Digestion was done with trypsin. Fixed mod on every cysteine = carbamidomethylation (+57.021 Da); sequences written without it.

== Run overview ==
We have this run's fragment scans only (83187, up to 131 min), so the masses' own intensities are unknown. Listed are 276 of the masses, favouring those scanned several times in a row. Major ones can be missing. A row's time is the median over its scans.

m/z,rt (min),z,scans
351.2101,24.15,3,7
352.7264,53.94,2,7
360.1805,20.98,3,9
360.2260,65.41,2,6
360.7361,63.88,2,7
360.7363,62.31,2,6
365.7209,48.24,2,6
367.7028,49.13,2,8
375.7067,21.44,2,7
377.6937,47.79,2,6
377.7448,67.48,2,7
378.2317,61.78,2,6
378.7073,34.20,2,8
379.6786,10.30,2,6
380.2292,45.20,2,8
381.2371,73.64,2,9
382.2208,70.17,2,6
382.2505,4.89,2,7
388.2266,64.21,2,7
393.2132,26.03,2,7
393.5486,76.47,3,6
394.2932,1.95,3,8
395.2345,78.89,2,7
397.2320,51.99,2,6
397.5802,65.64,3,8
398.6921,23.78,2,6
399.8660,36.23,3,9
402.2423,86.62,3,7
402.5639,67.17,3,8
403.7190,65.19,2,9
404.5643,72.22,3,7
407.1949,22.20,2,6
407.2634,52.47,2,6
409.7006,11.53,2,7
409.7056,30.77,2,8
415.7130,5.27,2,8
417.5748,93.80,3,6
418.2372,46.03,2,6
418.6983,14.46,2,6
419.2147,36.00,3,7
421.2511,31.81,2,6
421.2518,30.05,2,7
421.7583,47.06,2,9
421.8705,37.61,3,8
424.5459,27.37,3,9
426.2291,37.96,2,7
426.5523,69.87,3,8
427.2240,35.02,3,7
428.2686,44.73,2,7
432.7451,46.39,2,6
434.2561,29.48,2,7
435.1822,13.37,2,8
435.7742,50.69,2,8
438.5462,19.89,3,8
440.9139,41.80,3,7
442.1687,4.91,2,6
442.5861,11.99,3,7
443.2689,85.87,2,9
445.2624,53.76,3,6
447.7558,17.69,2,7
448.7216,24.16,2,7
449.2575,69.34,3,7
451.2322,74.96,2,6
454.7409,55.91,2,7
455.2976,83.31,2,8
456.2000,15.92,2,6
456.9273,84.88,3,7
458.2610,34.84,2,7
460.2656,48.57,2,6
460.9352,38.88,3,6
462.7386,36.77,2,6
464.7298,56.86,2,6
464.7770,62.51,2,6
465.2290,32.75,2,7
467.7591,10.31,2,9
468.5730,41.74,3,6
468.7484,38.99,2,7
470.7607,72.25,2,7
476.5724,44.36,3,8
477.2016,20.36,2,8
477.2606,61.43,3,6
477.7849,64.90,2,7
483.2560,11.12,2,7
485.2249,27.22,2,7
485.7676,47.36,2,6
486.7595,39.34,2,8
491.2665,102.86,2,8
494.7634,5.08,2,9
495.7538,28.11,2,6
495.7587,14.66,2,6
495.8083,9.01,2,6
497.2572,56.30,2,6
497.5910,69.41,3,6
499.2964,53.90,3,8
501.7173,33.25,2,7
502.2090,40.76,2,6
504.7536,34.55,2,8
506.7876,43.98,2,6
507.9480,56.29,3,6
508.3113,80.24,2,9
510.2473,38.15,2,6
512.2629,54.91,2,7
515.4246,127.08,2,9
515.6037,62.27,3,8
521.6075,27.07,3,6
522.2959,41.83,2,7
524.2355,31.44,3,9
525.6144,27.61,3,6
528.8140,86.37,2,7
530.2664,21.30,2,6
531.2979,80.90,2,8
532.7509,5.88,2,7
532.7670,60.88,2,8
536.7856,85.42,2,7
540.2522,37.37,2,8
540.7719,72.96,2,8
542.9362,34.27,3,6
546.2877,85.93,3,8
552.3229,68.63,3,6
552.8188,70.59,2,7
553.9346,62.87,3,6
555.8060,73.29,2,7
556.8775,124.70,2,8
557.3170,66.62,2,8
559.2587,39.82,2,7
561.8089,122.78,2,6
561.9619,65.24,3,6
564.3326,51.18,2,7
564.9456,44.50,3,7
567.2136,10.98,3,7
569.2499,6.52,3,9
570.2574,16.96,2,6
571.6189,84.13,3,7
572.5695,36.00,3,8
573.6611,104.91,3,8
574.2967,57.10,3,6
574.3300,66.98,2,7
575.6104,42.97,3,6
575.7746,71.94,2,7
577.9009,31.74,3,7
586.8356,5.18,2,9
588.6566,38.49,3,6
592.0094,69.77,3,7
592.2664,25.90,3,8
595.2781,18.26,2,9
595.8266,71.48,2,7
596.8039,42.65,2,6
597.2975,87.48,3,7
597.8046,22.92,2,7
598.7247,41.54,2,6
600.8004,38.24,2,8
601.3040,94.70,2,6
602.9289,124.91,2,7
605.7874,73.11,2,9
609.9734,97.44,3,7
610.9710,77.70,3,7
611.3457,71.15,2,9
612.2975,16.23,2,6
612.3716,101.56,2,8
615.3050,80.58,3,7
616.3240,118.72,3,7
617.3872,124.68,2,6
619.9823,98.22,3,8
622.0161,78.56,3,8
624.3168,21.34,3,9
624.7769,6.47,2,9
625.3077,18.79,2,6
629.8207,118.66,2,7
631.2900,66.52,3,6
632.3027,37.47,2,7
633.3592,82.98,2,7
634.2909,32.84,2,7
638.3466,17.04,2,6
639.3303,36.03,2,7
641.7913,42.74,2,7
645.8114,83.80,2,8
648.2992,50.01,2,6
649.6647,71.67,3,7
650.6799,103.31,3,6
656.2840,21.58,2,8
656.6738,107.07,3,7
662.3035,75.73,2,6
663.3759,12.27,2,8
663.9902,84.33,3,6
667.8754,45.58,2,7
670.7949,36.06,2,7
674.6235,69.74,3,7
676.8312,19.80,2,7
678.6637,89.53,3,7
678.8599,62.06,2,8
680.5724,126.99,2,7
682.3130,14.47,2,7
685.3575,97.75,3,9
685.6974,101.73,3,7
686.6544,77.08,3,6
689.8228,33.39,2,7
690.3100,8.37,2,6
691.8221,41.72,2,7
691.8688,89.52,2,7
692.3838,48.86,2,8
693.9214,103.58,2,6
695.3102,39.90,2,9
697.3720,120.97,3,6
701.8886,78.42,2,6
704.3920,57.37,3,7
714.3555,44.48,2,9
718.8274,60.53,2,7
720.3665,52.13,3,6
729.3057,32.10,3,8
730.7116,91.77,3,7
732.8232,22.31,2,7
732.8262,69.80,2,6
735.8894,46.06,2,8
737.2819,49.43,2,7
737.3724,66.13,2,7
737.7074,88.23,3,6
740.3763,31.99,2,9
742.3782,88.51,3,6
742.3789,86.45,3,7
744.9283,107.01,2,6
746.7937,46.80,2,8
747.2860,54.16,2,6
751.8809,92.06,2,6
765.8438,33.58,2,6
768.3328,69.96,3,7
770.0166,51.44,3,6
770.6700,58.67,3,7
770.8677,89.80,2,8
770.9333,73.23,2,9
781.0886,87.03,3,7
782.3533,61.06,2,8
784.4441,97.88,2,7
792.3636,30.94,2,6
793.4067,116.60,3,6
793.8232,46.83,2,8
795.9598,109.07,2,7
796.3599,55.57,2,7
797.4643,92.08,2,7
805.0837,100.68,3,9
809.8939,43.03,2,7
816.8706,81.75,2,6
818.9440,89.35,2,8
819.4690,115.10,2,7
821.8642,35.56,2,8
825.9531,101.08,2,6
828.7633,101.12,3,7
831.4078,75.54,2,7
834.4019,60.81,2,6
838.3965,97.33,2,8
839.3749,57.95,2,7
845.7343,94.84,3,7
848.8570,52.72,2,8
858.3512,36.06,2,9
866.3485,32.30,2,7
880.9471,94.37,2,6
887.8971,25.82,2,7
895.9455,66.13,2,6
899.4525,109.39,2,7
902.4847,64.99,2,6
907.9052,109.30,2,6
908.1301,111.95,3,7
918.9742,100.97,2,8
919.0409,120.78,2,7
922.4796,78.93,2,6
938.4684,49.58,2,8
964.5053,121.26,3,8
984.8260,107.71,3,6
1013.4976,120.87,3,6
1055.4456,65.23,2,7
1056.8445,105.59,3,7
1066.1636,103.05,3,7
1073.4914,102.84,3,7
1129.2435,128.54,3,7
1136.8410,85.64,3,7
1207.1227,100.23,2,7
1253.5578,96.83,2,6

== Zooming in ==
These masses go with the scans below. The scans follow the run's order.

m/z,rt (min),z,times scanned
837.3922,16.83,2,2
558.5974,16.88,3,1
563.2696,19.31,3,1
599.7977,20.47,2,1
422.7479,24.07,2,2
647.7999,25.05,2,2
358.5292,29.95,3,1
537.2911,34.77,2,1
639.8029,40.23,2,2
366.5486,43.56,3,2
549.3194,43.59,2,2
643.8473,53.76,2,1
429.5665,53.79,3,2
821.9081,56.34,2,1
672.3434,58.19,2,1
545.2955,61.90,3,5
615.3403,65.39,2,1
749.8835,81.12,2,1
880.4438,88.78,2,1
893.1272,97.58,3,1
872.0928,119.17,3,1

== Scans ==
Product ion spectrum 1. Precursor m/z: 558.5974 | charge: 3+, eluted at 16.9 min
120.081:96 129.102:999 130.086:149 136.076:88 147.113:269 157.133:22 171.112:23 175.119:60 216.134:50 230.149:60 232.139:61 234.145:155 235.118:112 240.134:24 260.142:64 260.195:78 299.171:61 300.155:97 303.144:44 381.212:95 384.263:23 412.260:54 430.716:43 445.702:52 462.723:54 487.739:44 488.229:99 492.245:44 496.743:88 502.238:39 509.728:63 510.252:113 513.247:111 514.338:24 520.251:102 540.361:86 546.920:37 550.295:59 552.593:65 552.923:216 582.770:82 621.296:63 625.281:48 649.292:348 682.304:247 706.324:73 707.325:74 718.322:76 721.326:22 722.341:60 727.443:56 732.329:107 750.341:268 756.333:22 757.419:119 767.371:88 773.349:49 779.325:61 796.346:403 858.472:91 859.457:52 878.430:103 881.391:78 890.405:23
Fragment annotation: 120.081: F immonium, 129.102: y1-H2O, 130.086: y1-NH3, 136.076: Y immonium, 147.113: y1, 216.134: y2-H2O, 230.149: int(TK), 234.145: y2, 303.144: b2-NH3, 381.212: y3, 430.716: b7-H2O++, 462.723: y8++, 487.739: b8-H2O++, 488.229: b8-NH3++, 492.245: y4-H2O, 496.743: b8++, 502.238: b4-H2O, 510.252: y4, 513.247: y9++, 520.251: b4, 552.593: prec-H2O+++, 552.923: prec-NH3+++, 582.770: b10++, 621.296: a5, 625.281: y5, 649.292: b5, 682.304: y6, 722.341: a6, 732.329: b6-H2O, 750.341: b6, 779.325: y7-NH3, 796.346: y7, 878.430: b7
Proposed peptide: YRAEETKNGDEFSK
Match confidence: 99%

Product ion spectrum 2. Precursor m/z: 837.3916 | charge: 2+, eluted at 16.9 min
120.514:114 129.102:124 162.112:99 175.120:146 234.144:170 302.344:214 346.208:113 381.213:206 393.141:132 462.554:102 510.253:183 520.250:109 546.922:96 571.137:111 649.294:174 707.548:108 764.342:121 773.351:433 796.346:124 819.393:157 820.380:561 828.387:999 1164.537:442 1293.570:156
The same neutral mass as scan 1, in a different charge state and at about the same time. The peaks in common include that scan's b4, b5, y2, y3, y4 and y7.
Fragment annotation: 129.102: y1-H2O, 234.144: y2, 381.213: y3, 510.253: y4, 520.250: b4, 649.294: b5, 764.342: b13++, 796.346: y7, 828.387: prec-H2O++, 1164.537: b10, 1293.570: b11
Proposed peptide: YRAEETKNGDEFSK
Match confidence: 99%

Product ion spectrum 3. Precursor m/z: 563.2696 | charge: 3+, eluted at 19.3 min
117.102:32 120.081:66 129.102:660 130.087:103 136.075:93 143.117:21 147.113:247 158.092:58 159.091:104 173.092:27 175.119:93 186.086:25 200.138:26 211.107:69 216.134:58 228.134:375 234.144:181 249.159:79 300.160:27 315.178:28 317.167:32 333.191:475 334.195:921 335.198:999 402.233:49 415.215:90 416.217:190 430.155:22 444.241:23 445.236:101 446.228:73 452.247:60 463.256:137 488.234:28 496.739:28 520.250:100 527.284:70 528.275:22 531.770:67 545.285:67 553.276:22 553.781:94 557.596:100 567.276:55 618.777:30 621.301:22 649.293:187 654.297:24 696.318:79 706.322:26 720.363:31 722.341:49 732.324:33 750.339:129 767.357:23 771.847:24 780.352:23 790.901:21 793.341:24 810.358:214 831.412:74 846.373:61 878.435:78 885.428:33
Fragment annotation: -
Proposed peptide: no reliable match

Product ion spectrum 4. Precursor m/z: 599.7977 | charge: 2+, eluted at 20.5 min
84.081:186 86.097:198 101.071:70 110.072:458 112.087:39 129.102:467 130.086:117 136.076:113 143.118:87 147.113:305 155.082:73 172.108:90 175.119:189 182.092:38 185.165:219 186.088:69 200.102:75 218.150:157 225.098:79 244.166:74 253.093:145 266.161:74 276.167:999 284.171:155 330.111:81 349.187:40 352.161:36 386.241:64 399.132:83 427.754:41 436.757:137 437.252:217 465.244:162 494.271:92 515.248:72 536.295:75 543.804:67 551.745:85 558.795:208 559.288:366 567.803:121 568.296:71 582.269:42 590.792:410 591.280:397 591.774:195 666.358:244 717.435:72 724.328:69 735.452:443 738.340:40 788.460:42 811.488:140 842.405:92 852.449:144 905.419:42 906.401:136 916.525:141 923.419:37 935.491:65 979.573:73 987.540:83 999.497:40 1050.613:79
Fragment annotation: 84.081: K-NH3 immonium, 101.071: a1, 112.087: R-NH3 immonium, 172.108: a2, 175.119: y1, 182.092: b2-H2O, 200.102: b2, 276.167: y2, 330.111: b3-NH3, 567.803: prec-CH4SO++, 590.792: prec-H2O++, 591.280: prec-NH3++, 666.358: y5, 852.449: y7, 905.419: b8-H2O, 906.401: b8-NH3, 923.419: b8, 935.491: y8-CH4SO, 999.497: y8
Proposed peptide: QAM[Oxidation]SVFKDTR
Match confidence: 99%

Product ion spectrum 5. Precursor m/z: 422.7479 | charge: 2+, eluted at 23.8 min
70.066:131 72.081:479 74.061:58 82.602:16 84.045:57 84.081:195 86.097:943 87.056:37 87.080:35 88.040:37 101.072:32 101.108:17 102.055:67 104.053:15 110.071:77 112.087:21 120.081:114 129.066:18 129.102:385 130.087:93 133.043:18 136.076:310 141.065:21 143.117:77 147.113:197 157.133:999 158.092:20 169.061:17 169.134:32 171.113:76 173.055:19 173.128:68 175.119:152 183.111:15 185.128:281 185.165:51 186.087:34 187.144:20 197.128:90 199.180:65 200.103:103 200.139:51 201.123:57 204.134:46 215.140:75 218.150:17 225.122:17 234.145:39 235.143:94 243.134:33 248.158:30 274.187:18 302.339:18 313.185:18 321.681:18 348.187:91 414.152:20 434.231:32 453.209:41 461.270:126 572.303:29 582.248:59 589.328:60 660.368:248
Fragment annotation: 84.045: Q-NH3 immonium, 84.081: K-NH3 immonium, 86.097: L/I immonium, 87.056: N immonium, 101.072: Q immonium, 101.108: K immonium, 129.102: y1-H2O, 130.087: y1-NH3, 147.113: y1, 157.133: a2, 185.128: b2, 200.103: int(AQ), 234.145: y2, 313.185: int(IAQ), 321.681: y6-H2O++, 348.187: y3, 461.270: y4, 572.303: y5-NH3, 589.328: y5, 660.368: y6
Proposed peptide: AIAQLNSK
Match confidence: 95%

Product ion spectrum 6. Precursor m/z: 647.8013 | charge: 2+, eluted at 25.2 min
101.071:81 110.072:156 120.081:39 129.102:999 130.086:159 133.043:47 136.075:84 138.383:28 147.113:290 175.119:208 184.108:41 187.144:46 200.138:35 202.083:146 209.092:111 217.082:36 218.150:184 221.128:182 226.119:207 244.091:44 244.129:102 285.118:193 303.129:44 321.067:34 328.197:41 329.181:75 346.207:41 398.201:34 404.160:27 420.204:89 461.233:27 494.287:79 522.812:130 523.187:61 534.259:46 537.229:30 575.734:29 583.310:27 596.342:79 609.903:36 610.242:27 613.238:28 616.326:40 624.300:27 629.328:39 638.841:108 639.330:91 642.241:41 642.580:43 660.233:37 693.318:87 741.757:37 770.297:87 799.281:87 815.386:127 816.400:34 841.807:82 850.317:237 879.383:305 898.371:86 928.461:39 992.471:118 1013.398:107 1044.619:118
Fragment annotation: 101.071: Q immonium, 129.102: y1-H2O, 130.086: y1-NH3, 147.113: y1, 202.083: b2, 244.091: int(GEG), 244.129: y2-H2O, 285.118: b3-H2O, 303.129: b3, 398.201: b4-H2O, 537.229: y4, 629.328: y6-CH4SO, 693.318: y6, 815.386: y8-CH4SO, 879.383: y8, 992.471: y9
Proposed peptide: NSTIGEGVQM[Oxidation]DK
Match confidence: 99%

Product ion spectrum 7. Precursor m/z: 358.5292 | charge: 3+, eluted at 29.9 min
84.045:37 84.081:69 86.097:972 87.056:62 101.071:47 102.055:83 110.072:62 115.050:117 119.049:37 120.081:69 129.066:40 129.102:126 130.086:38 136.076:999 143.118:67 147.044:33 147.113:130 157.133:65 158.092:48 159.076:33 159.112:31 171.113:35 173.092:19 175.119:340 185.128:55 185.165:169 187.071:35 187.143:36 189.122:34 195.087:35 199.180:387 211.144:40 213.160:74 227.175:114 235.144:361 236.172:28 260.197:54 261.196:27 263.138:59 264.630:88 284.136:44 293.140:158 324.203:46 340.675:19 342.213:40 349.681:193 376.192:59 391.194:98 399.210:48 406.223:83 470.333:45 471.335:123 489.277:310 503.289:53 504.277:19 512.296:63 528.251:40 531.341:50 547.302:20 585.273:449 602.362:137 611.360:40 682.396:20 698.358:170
Fragment annotation: 84.045: E-H2O immonium, 86.097: L/I immonium, 102.055: E immonium, 110.072: H immonium, 136.076: Y immonium, 143.118: int(IG-CO), 158.092: y1-NH3, 171.113: int(IG), 175.119: y1, 185.165: int(VI-CO), 195.087: int(GH), 199.180: int(II-CO), 213.160: int(VI), 227.175: int(II), 235.144: a2, 263.138: b2, 264.630: y4++, 284.136: y5-H2O++, 293.140: y5++, 340.675: y6-H2O++, 349.681: y6++, 391.194: y3, 406.223: y7++, 528.251: y4, 585.273: y5, 698.358: y6
Proposed peptide: YVIIGHSER
Match confidence: 50%
Runners-up: YVILGHSER, probability 50%

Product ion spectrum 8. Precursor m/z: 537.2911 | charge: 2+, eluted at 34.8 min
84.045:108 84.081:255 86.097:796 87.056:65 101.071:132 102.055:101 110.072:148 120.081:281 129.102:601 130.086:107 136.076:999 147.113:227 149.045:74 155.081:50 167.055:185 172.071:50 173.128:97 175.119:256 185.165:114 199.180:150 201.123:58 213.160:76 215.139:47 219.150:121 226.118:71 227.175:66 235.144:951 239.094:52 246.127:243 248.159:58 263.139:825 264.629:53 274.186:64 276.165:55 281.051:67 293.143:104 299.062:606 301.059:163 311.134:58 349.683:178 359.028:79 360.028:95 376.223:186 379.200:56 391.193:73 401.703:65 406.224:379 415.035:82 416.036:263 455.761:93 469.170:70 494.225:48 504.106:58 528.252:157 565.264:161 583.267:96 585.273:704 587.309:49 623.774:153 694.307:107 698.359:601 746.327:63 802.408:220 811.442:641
Fragment annotation: 84.045: E-H2O immonium, 86.097: L/I immonium, 102.055: E immonium, 110.072: H immonium, 136.076: Y immonium, 175.119: y1, 185.165: int(VI-CO), 199.180: int(II-CO), 213.160: int(VI), 227.175: int(II), 235.144: a2, 263.139: b2, 264.629: y4++, 293.143: y5++, 349.683: y6++, 376.223: b3, 391.193: y3, 406.224: y7++, 455.761: y8++, 528.252: y4, 585.273: y5, 698.359: y6, 811.442: y7
Proposed peptide: YVIIGHSER
Match confidence: 50%
Runners-up: YVILGHSER, probability 50%

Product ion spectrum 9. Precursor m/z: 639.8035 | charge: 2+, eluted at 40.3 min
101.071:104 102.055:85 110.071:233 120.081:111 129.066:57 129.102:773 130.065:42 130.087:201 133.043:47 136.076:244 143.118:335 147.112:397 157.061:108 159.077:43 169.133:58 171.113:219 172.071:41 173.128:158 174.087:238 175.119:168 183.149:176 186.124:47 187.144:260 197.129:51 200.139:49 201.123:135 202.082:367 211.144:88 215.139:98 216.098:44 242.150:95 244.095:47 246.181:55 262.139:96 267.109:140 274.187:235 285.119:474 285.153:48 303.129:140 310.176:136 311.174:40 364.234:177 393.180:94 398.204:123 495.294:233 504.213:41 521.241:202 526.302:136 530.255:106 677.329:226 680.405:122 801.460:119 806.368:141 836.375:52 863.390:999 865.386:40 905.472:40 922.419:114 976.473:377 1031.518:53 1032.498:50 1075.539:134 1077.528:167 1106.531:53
Against scan 6, this peptide measures about 16.00 Da lighter. Shared peaks include that scan's b2, b3 and y1. Moved by the same mass: that scan's y4 to 521.241, y6 to 677.329, y8 to 863.390, y9 to 976.473.
Fragment annotation: 101.071: Q immonium, 102.055: E immonium, 129.102: y1-H2O, 130.087: y1-NH3, 143.118: int(IG-CO), 147.112: y1, 171.113: int(IG), 174.087: a2, 187.144: int(TI-CO), 197.129: int(TI-H2O), 202.082: b2, 215.139: int(TI), 244.095: int(GEG), 262.139: y2, 285.119: b3-H2O, 285.153: int(GVQ), 303.129: b3, 393.180: y3, 398.204: b4-H2O, 504.213: y4-NH3, 521.241: y4, 530.255: y10-H2O++, 677.329: y6, 806.368: y7, 863.390: y8, 976.473: y9, 1077.528: y10
Proposed peptide: NSTIGEGVQMDK
Match confidence: 99%

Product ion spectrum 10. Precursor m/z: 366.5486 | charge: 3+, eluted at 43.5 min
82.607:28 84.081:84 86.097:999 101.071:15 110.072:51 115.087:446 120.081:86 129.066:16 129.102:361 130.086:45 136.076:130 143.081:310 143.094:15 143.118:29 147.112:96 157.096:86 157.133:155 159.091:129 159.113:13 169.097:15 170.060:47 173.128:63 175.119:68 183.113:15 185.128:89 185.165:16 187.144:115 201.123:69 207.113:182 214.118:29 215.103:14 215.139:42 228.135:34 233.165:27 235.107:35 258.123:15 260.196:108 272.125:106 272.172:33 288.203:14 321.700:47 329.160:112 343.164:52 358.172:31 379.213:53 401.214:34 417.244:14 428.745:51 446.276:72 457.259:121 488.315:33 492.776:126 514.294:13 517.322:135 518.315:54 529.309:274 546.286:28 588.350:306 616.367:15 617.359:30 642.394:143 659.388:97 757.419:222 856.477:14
Fragment annotation: 84.081: K-NH3 immonium, 86.097: L/I immonium, 129.102: y1-H2O, 130.086: y1-NH3, 147.112: y1, 157.133: a2, 185.128: b2, 228.135: int(AGV), 272.125: int(GVD), 321.700: y5++, 379.213: y6++, 428.745: y7++, 457.259: y8++, 492.776: y9++, 529.309: y4, 642.394: y5, 757.419: y6
Proposed peptide: IAGVDLPREK
Match confidence: 99%

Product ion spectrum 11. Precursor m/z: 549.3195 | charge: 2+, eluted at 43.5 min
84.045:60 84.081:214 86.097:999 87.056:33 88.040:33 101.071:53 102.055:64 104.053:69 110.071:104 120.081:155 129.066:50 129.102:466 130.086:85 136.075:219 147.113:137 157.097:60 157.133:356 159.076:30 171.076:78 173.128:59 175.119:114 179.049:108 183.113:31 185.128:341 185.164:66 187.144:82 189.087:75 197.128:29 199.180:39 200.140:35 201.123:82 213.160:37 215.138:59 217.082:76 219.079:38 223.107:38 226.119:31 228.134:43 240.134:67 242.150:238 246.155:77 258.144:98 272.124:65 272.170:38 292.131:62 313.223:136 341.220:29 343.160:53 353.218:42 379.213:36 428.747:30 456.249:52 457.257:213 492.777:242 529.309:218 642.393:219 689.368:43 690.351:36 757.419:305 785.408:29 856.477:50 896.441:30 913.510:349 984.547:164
Same neutral mass as scan 10, in a different charge state and at about the same time. The peaks in common include that scan's y1, y4, y5, y6, y6++, y7++, y8++ and y9++.
Fragment annotation: 84.045: E-H2O immonium, 84.081: K-NH3 immonium, 86.097: L/I immonium, 88.040: D immonium, 101.071: int(AG-CO), 102.055: E immonium, 129.066: int(AG), 129.102: y1-H2O, 130.086: y1-NH3, 147.113: y1, 157.097: int(GV), 157.133: a2, 185.128: b2, 228.134: int(AGV), 242.150: b3, 258.144: y2-H2O, 272.124: int(GVD), 313.223: a4, 341.220: b4, 343.160: int(AGVD), 379.213: y6++, 428.747: y7++, 456.249: b5, 457.257: y8++, 492.777: y9++, 529.309: y4, 642.393: y5, 757.419: y6, 913.510: y8, 984.547: y9
Proposed peptide: IAGVDLPREK
Match confidence: 99%

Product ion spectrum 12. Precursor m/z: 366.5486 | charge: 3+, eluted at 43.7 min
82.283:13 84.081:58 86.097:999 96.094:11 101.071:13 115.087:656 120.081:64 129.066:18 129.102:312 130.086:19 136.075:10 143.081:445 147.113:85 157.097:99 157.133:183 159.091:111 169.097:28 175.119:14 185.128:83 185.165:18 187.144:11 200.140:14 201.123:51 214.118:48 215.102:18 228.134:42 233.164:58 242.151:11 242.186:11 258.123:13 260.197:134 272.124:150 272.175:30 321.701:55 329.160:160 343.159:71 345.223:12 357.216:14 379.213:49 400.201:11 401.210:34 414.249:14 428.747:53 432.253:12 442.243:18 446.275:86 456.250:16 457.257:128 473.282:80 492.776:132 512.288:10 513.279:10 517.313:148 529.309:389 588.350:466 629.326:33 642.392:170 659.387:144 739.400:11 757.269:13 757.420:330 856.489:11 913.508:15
The same precursor as scan 10 and at about the same time. Recurring here: that scan's y4, y5, y5++, y6, y6++, y7++, y8++ and y9++.
Fragment annotation: 84.081: K-NH3 immonium, 86.097: L/I immonium, 101.071: int(AG-CO), 129.066: int(AG), 129.102: y1-H2O, 130.086: y1-NH3, 147.113: y1, 157.097: int(GV), 157.133: a2, 185.128: b2, 215.102: int(VD), 228.134: int(AGV), 242.151: b3, 272.124: int(GVD), 321.701: y5++, 343.159: int(AGVD), 379.213: y6++, 414.249: y3-H2O, 428.747: y7++, 432.253: y3, 456.250: b5, 457.257: y8++, 492.776: y9++, 512.288: y4-NH3, 529.309: y4, 642.392: y5, 757.420: y6, 856.489: y7, 913.508: y8
Proposed peptide: IAGVDLPREK
Match confidence: 99%

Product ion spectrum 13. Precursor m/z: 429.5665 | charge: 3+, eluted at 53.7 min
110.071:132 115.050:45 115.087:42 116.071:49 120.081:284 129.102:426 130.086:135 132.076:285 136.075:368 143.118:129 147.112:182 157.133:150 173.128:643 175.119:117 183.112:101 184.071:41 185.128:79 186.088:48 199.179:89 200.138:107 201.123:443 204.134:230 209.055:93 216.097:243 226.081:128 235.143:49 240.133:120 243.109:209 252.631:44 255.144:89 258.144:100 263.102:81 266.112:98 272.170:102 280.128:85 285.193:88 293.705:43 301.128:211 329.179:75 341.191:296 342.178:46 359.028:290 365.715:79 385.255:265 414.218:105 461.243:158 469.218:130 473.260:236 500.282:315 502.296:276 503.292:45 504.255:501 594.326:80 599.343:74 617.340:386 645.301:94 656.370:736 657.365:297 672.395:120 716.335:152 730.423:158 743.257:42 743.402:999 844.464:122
Fragment annotation: 110.071: H immonium, 129.102: y1-H2O, 130.086: y1-NH3, 136.075: Y immonium, 147.112: y1, 204.134: y2, 226.081: b2-NH3, 243.109: b2, 252.631: y4++, 329.179: int(QVT), 341.191: y3, 342.178: b3, 365.715: y6++, 473.260: y8++, 504.255: y4, 617.340: y5, 730.423: y6, 844.464: y7
Proposed peptide: NQVTNLLYHGK
Match confidence: 99%

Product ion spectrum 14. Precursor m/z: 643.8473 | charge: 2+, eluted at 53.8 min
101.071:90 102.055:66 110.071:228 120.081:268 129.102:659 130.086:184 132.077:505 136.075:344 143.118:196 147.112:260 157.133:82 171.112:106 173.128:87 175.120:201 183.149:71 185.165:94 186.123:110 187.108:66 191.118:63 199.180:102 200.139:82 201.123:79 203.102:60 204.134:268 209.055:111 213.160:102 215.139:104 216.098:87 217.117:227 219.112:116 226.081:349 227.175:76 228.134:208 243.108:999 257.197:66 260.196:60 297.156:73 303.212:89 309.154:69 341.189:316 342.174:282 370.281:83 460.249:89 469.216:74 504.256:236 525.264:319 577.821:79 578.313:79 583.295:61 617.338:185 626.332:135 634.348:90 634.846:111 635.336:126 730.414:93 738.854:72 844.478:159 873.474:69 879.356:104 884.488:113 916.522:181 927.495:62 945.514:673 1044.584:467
Same neutral mass as scan 13, at another charge and at about the same time. Recurring here: that scan's b3, y1, y2, y3, y4, y5, y6 and y7.
Fragment annotation: 101.071: Q immonium, 110.071: H immonium, 129.102: y1-H2O, 130.086: y1-NH3, 136.075: Y immonium, 147.112: y1, 173.128: int(VT-CO), 186.123: y2-H2O, 187.108: y2-NH3, 199.180: int(LL-CO), 200.139: int(QV-CO), 201.123: int(VT), 204.134: y2, 216.098: int(TN), 226.081: b2-NH3, 227.175: int(LL), 228.134: int(QV), 243.108: b2, 341.189: y3, 342.174: b3, 504.256: y4, 577.821: y10-H2O++, 578.313: y10-NH3++, 617.338: y5, 634.846: prec-H2O++, 635.336: prec-NH3++, 730.414: y6, 844.478: y7, 927.495: y8-H2O, 945.514: y8, 1044.584: y9
Proposed peptide: NQVTNLLYHGK
Match confidence: 99%

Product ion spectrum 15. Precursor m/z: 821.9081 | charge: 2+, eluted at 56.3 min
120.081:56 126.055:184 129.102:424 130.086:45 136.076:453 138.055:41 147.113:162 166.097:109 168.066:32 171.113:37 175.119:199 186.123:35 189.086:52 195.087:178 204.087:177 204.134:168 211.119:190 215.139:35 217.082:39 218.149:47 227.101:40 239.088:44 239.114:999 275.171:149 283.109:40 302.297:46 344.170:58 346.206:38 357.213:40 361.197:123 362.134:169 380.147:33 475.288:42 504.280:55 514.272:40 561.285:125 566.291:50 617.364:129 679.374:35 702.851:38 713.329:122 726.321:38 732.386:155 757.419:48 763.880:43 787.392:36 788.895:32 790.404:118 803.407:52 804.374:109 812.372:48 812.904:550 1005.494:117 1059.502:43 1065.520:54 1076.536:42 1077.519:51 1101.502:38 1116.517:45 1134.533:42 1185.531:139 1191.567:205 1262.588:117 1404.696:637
Fragment annotation: 129.102: y1-H2O, 130.086: y1-NH3, 136.076: Y immonium, 147.113: y1, 171.113: int(LG), 186.123: y2-H2O, 204.134: y2, 211.119: a2, 227.101: int(PE), 239.114: b2, 275.171: y3, 346.206: y4, 566.291: y6, 679.374: y7, 702.851: y13++, 790.404: y8-NH3, 812.904: prec-H2O++, 1059.502: b9-H2O, 1065.520: y10, 1077.519: b9, 1134.533: b10, 1404.696: y13
Proposed peptide: HTPEIEEQLGYAAGK
Match confidence: 99%

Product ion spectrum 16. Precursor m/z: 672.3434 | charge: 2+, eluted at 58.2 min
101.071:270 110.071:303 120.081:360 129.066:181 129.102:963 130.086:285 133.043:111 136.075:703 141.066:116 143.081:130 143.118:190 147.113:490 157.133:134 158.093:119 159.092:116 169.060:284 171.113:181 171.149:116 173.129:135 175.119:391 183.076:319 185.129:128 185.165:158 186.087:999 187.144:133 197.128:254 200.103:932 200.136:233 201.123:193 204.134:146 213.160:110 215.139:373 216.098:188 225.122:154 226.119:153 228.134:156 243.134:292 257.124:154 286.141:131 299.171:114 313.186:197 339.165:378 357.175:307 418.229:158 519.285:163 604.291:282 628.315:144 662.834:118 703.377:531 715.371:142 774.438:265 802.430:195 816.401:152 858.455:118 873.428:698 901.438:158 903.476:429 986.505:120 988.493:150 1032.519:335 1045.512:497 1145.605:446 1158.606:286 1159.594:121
Fragment annotation: 101.071: Q immonium, 129.102: y1-H2O, 130.086: y1-NH3, 147.113: y1, 158.093: a2, 169.060: b2-NH3, 186.087: b2, 286.141: int(LGD), 299.171: b3, 339.165: b4-NH3, 357.175: int(LGDA), 418.229: y4, 604.291: y6, 802.430: y8, 988.493: y10, 1045.512: y11, 1158.606: y12
Proposed peptide: GQLGDAVVADGVDK
Match confidence: 99%
Probable co-eluting peptide: AQLEEAGASVELK (2+, m/z 672.85): 200.103: b2, 313.186: b3, 774.438: y8, 903.476: y9, 1032.519: y10, 1145.605: y11

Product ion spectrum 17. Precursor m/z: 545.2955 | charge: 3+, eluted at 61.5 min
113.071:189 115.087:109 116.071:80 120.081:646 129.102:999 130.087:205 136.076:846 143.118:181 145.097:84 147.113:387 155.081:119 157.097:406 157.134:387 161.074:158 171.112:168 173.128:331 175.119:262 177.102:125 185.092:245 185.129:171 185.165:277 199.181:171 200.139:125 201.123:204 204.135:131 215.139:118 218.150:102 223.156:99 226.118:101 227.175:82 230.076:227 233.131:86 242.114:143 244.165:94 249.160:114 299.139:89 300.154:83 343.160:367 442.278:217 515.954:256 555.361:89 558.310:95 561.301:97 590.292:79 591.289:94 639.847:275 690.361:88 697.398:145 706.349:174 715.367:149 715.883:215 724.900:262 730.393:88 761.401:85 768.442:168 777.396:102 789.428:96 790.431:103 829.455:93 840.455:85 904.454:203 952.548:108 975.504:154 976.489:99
Fragment annotation: 129.102: y1-H2O, 130.087: y1-NH3, 136.076: Y immonium, 147.113: y1, 157.097: a2, 185.092: b2, 204.135: y2, 242.114: b3, 515.954: y14+++, 558.310: y10++, 639.847: y11++, 697.398: y6, 715.883: y13-H2O++, 724.900: y13++, 768.442: y7, 952.548: y9
Proposed peptide: SPGIYYAIAHDKLGK at M+1
Match confidence: 50%
Runners-up: SPGIYYAIAHDKIGK at M+1, probability 50%

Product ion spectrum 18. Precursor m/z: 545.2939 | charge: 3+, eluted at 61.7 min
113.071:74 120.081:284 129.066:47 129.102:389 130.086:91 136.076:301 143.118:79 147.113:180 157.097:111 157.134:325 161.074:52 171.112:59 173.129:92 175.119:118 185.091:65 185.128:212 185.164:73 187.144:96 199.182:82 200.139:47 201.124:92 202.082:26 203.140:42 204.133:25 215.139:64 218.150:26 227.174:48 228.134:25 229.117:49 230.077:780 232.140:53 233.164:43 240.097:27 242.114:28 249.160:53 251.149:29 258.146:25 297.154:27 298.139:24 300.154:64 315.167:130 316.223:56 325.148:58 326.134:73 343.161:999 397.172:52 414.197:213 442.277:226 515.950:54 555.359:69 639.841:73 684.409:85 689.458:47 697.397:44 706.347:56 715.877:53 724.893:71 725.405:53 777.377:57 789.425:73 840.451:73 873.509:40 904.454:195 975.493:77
Fragment annotation: 129.102: y1-H2O, 130.086: y1-NH3, 136.076: Y immonium, 147.113: y1, 157.097: a2, 185.091: b2, 204.133: y2, 242.114: b3, 515.950: y14+++, 639.841: y11++, 697.397: y6, 724.893: y13++
Proposed peptide: SPGIYYAIAHDKLGK at M+1
Match confidence: 30%
Runners-up: SPGIYYAIAHDKIGK at M+1, probability 30%

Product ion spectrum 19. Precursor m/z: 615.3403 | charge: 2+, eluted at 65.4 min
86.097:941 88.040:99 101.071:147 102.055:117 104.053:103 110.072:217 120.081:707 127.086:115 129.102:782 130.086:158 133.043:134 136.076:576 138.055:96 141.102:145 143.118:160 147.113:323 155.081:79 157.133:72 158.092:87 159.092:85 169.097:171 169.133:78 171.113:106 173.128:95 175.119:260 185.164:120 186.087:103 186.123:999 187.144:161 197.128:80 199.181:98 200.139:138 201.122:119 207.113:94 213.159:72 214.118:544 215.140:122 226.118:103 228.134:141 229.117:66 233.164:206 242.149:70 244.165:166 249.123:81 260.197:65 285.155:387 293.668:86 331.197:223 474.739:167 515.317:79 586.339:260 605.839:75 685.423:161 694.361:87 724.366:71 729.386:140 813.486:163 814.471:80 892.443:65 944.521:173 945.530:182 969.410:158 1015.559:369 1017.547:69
Fragment annotation: -
Proposed peptide: not identified

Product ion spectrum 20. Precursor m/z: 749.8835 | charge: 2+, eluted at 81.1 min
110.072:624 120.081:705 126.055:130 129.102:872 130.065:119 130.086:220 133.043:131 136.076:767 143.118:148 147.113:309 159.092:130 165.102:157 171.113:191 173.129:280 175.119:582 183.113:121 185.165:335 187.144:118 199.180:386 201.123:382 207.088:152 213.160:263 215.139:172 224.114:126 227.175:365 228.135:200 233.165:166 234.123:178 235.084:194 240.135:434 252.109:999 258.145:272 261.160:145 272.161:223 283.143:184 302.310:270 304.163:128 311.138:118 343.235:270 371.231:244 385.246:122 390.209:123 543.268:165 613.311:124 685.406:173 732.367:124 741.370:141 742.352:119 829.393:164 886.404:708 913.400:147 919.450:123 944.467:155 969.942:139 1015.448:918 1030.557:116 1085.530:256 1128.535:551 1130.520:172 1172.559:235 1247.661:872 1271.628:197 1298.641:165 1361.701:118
Fragment annotation: -
Proposed peptide: unidentified

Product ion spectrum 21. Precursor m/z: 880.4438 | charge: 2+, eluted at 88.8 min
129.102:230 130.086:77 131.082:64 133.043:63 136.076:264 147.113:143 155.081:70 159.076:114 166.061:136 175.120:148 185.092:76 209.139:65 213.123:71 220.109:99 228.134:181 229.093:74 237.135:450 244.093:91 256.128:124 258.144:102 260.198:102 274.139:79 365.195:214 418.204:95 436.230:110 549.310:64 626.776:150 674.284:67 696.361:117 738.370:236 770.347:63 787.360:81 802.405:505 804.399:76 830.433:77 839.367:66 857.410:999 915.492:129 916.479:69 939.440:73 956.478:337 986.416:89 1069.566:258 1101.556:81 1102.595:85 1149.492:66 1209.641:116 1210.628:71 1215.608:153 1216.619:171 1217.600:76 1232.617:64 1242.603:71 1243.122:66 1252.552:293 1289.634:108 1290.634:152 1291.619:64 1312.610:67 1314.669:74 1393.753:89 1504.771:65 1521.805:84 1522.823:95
Fragment annotation: 136.076: Y immonium, 175.120: y1, 228.134: b2, 244.093: int(GDA), 418.204: y4, 674.284: b6-NH3, 787.360: b7-NH3, 804.399: b7, 857.410: y9, 939.440: y10-NH3, 956.478: y10, 1069.566: y11, 1209.641: b12-H2O, 1215.608: y12-NH3, 1216.619: y12-NH3 isotope, 1232.617: y12, 1289.634: y13, 1290.634: y13 isotope
Proposed peptide: LNENGYIVPGLGDAGDR
Match confidence: 90%

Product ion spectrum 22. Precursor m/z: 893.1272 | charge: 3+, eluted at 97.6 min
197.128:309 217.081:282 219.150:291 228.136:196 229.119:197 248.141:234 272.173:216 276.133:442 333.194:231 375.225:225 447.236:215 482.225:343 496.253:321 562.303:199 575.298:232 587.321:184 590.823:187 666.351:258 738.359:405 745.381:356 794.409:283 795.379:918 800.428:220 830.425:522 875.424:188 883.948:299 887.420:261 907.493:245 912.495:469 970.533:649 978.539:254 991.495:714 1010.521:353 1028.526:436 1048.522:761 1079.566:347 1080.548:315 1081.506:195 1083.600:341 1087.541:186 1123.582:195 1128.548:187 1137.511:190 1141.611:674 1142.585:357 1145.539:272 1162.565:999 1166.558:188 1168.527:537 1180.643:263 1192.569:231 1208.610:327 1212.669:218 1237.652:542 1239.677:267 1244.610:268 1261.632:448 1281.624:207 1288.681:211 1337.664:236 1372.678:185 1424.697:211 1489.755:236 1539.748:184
Fragment annotation: 197.128: int(PV), 217.081: b2, 228.136: int(QV), 248.141: int(FQ-CO), 276.133: int(FQ), 333.194: y2, 447.236: y3, 496.253: y8++, 562.303: b11-H2O++, 575.298: y4, 587.321: int(PTLFQ), 738.359: y5, 795.379: y6, 830.425: b8, 883.948: b17-NH3++, 991.495: y8, 1010.521: b10-H2O, 1028.526: b10, 1048.522: y9, 1141.611: b11, 1145.539: y10-NH3, 1162.565: y10, 1244.610: y11-NH3, 1261.632: y11, 1288.681: b12, 1372.678: y12-NH3
Proposed peptide: SEIAKTEAPTLFQVNGPVGYQNWK
Match confidence: 99%

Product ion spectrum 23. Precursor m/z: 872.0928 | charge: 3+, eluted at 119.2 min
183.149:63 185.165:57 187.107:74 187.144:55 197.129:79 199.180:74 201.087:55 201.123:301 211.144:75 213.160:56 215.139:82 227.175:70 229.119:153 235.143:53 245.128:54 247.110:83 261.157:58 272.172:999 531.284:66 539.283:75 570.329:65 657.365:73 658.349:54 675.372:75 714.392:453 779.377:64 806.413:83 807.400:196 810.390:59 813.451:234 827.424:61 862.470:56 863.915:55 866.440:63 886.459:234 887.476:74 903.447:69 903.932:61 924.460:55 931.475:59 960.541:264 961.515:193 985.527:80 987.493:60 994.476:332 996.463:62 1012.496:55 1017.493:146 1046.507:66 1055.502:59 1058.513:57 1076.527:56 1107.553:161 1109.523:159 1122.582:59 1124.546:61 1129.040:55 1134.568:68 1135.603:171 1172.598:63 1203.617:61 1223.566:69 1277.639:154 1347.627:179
Fragment annotation: 201.123: b2, 539.283: b6-H2O, 657.365: y7-H2O, 658.349: y7-NH3, 675.372: y7, 806.413: y8, 994.476: y10, 1058.513: b10-H2O, 1076.527: b10, 1107.553: y11
Proposed peptide: SIGADLVYAWDNAEIGMMDASLAAK at M+2
Match confidence: 85%

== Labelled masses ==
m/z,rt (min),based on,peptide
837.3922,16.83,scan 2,YRAEETKNGDEFSK
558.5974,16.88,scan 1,YRAEETKNGDEFSK
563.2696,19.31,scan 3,not assigned
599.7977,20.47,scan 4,QAM[Oxidation]SVFKDTR
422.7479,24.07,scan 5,AIAQLNSK
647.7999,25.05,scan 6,NSTIGEGVQM[Oxidation]DK
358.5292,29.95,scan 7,YVIIGHSER (I or L uncertain)
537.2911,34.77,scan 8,YVIIGHSER (I or L uncertain)
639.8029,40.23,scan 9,NSTIGEGVQMDK
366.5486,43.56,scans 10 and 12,IAGVDLPREK
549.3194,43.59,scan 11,IAGVDLPREK
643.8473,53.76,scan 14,NQVTNLLYHGK
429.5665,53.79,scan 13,NQVTNLLYHGK
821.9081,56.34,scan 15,HTPEIEEQLGYAAGK
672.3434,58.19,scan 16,GQLGDAVVADGVDK
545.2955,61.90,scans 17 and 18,SPGIYYAIAHDKLGK at M+1 (I or L uncertain)
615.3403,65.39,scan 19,not assigned
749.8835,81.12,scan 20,not assigned
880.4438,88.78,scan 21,LNENGYIVPGLGDAGDR
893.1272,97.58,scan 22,SEIAKTEAPTLFQVNGPVGYQNWK
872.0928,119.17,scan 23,SIGADLVYAWDNAEIGMMDASLAAK at M+2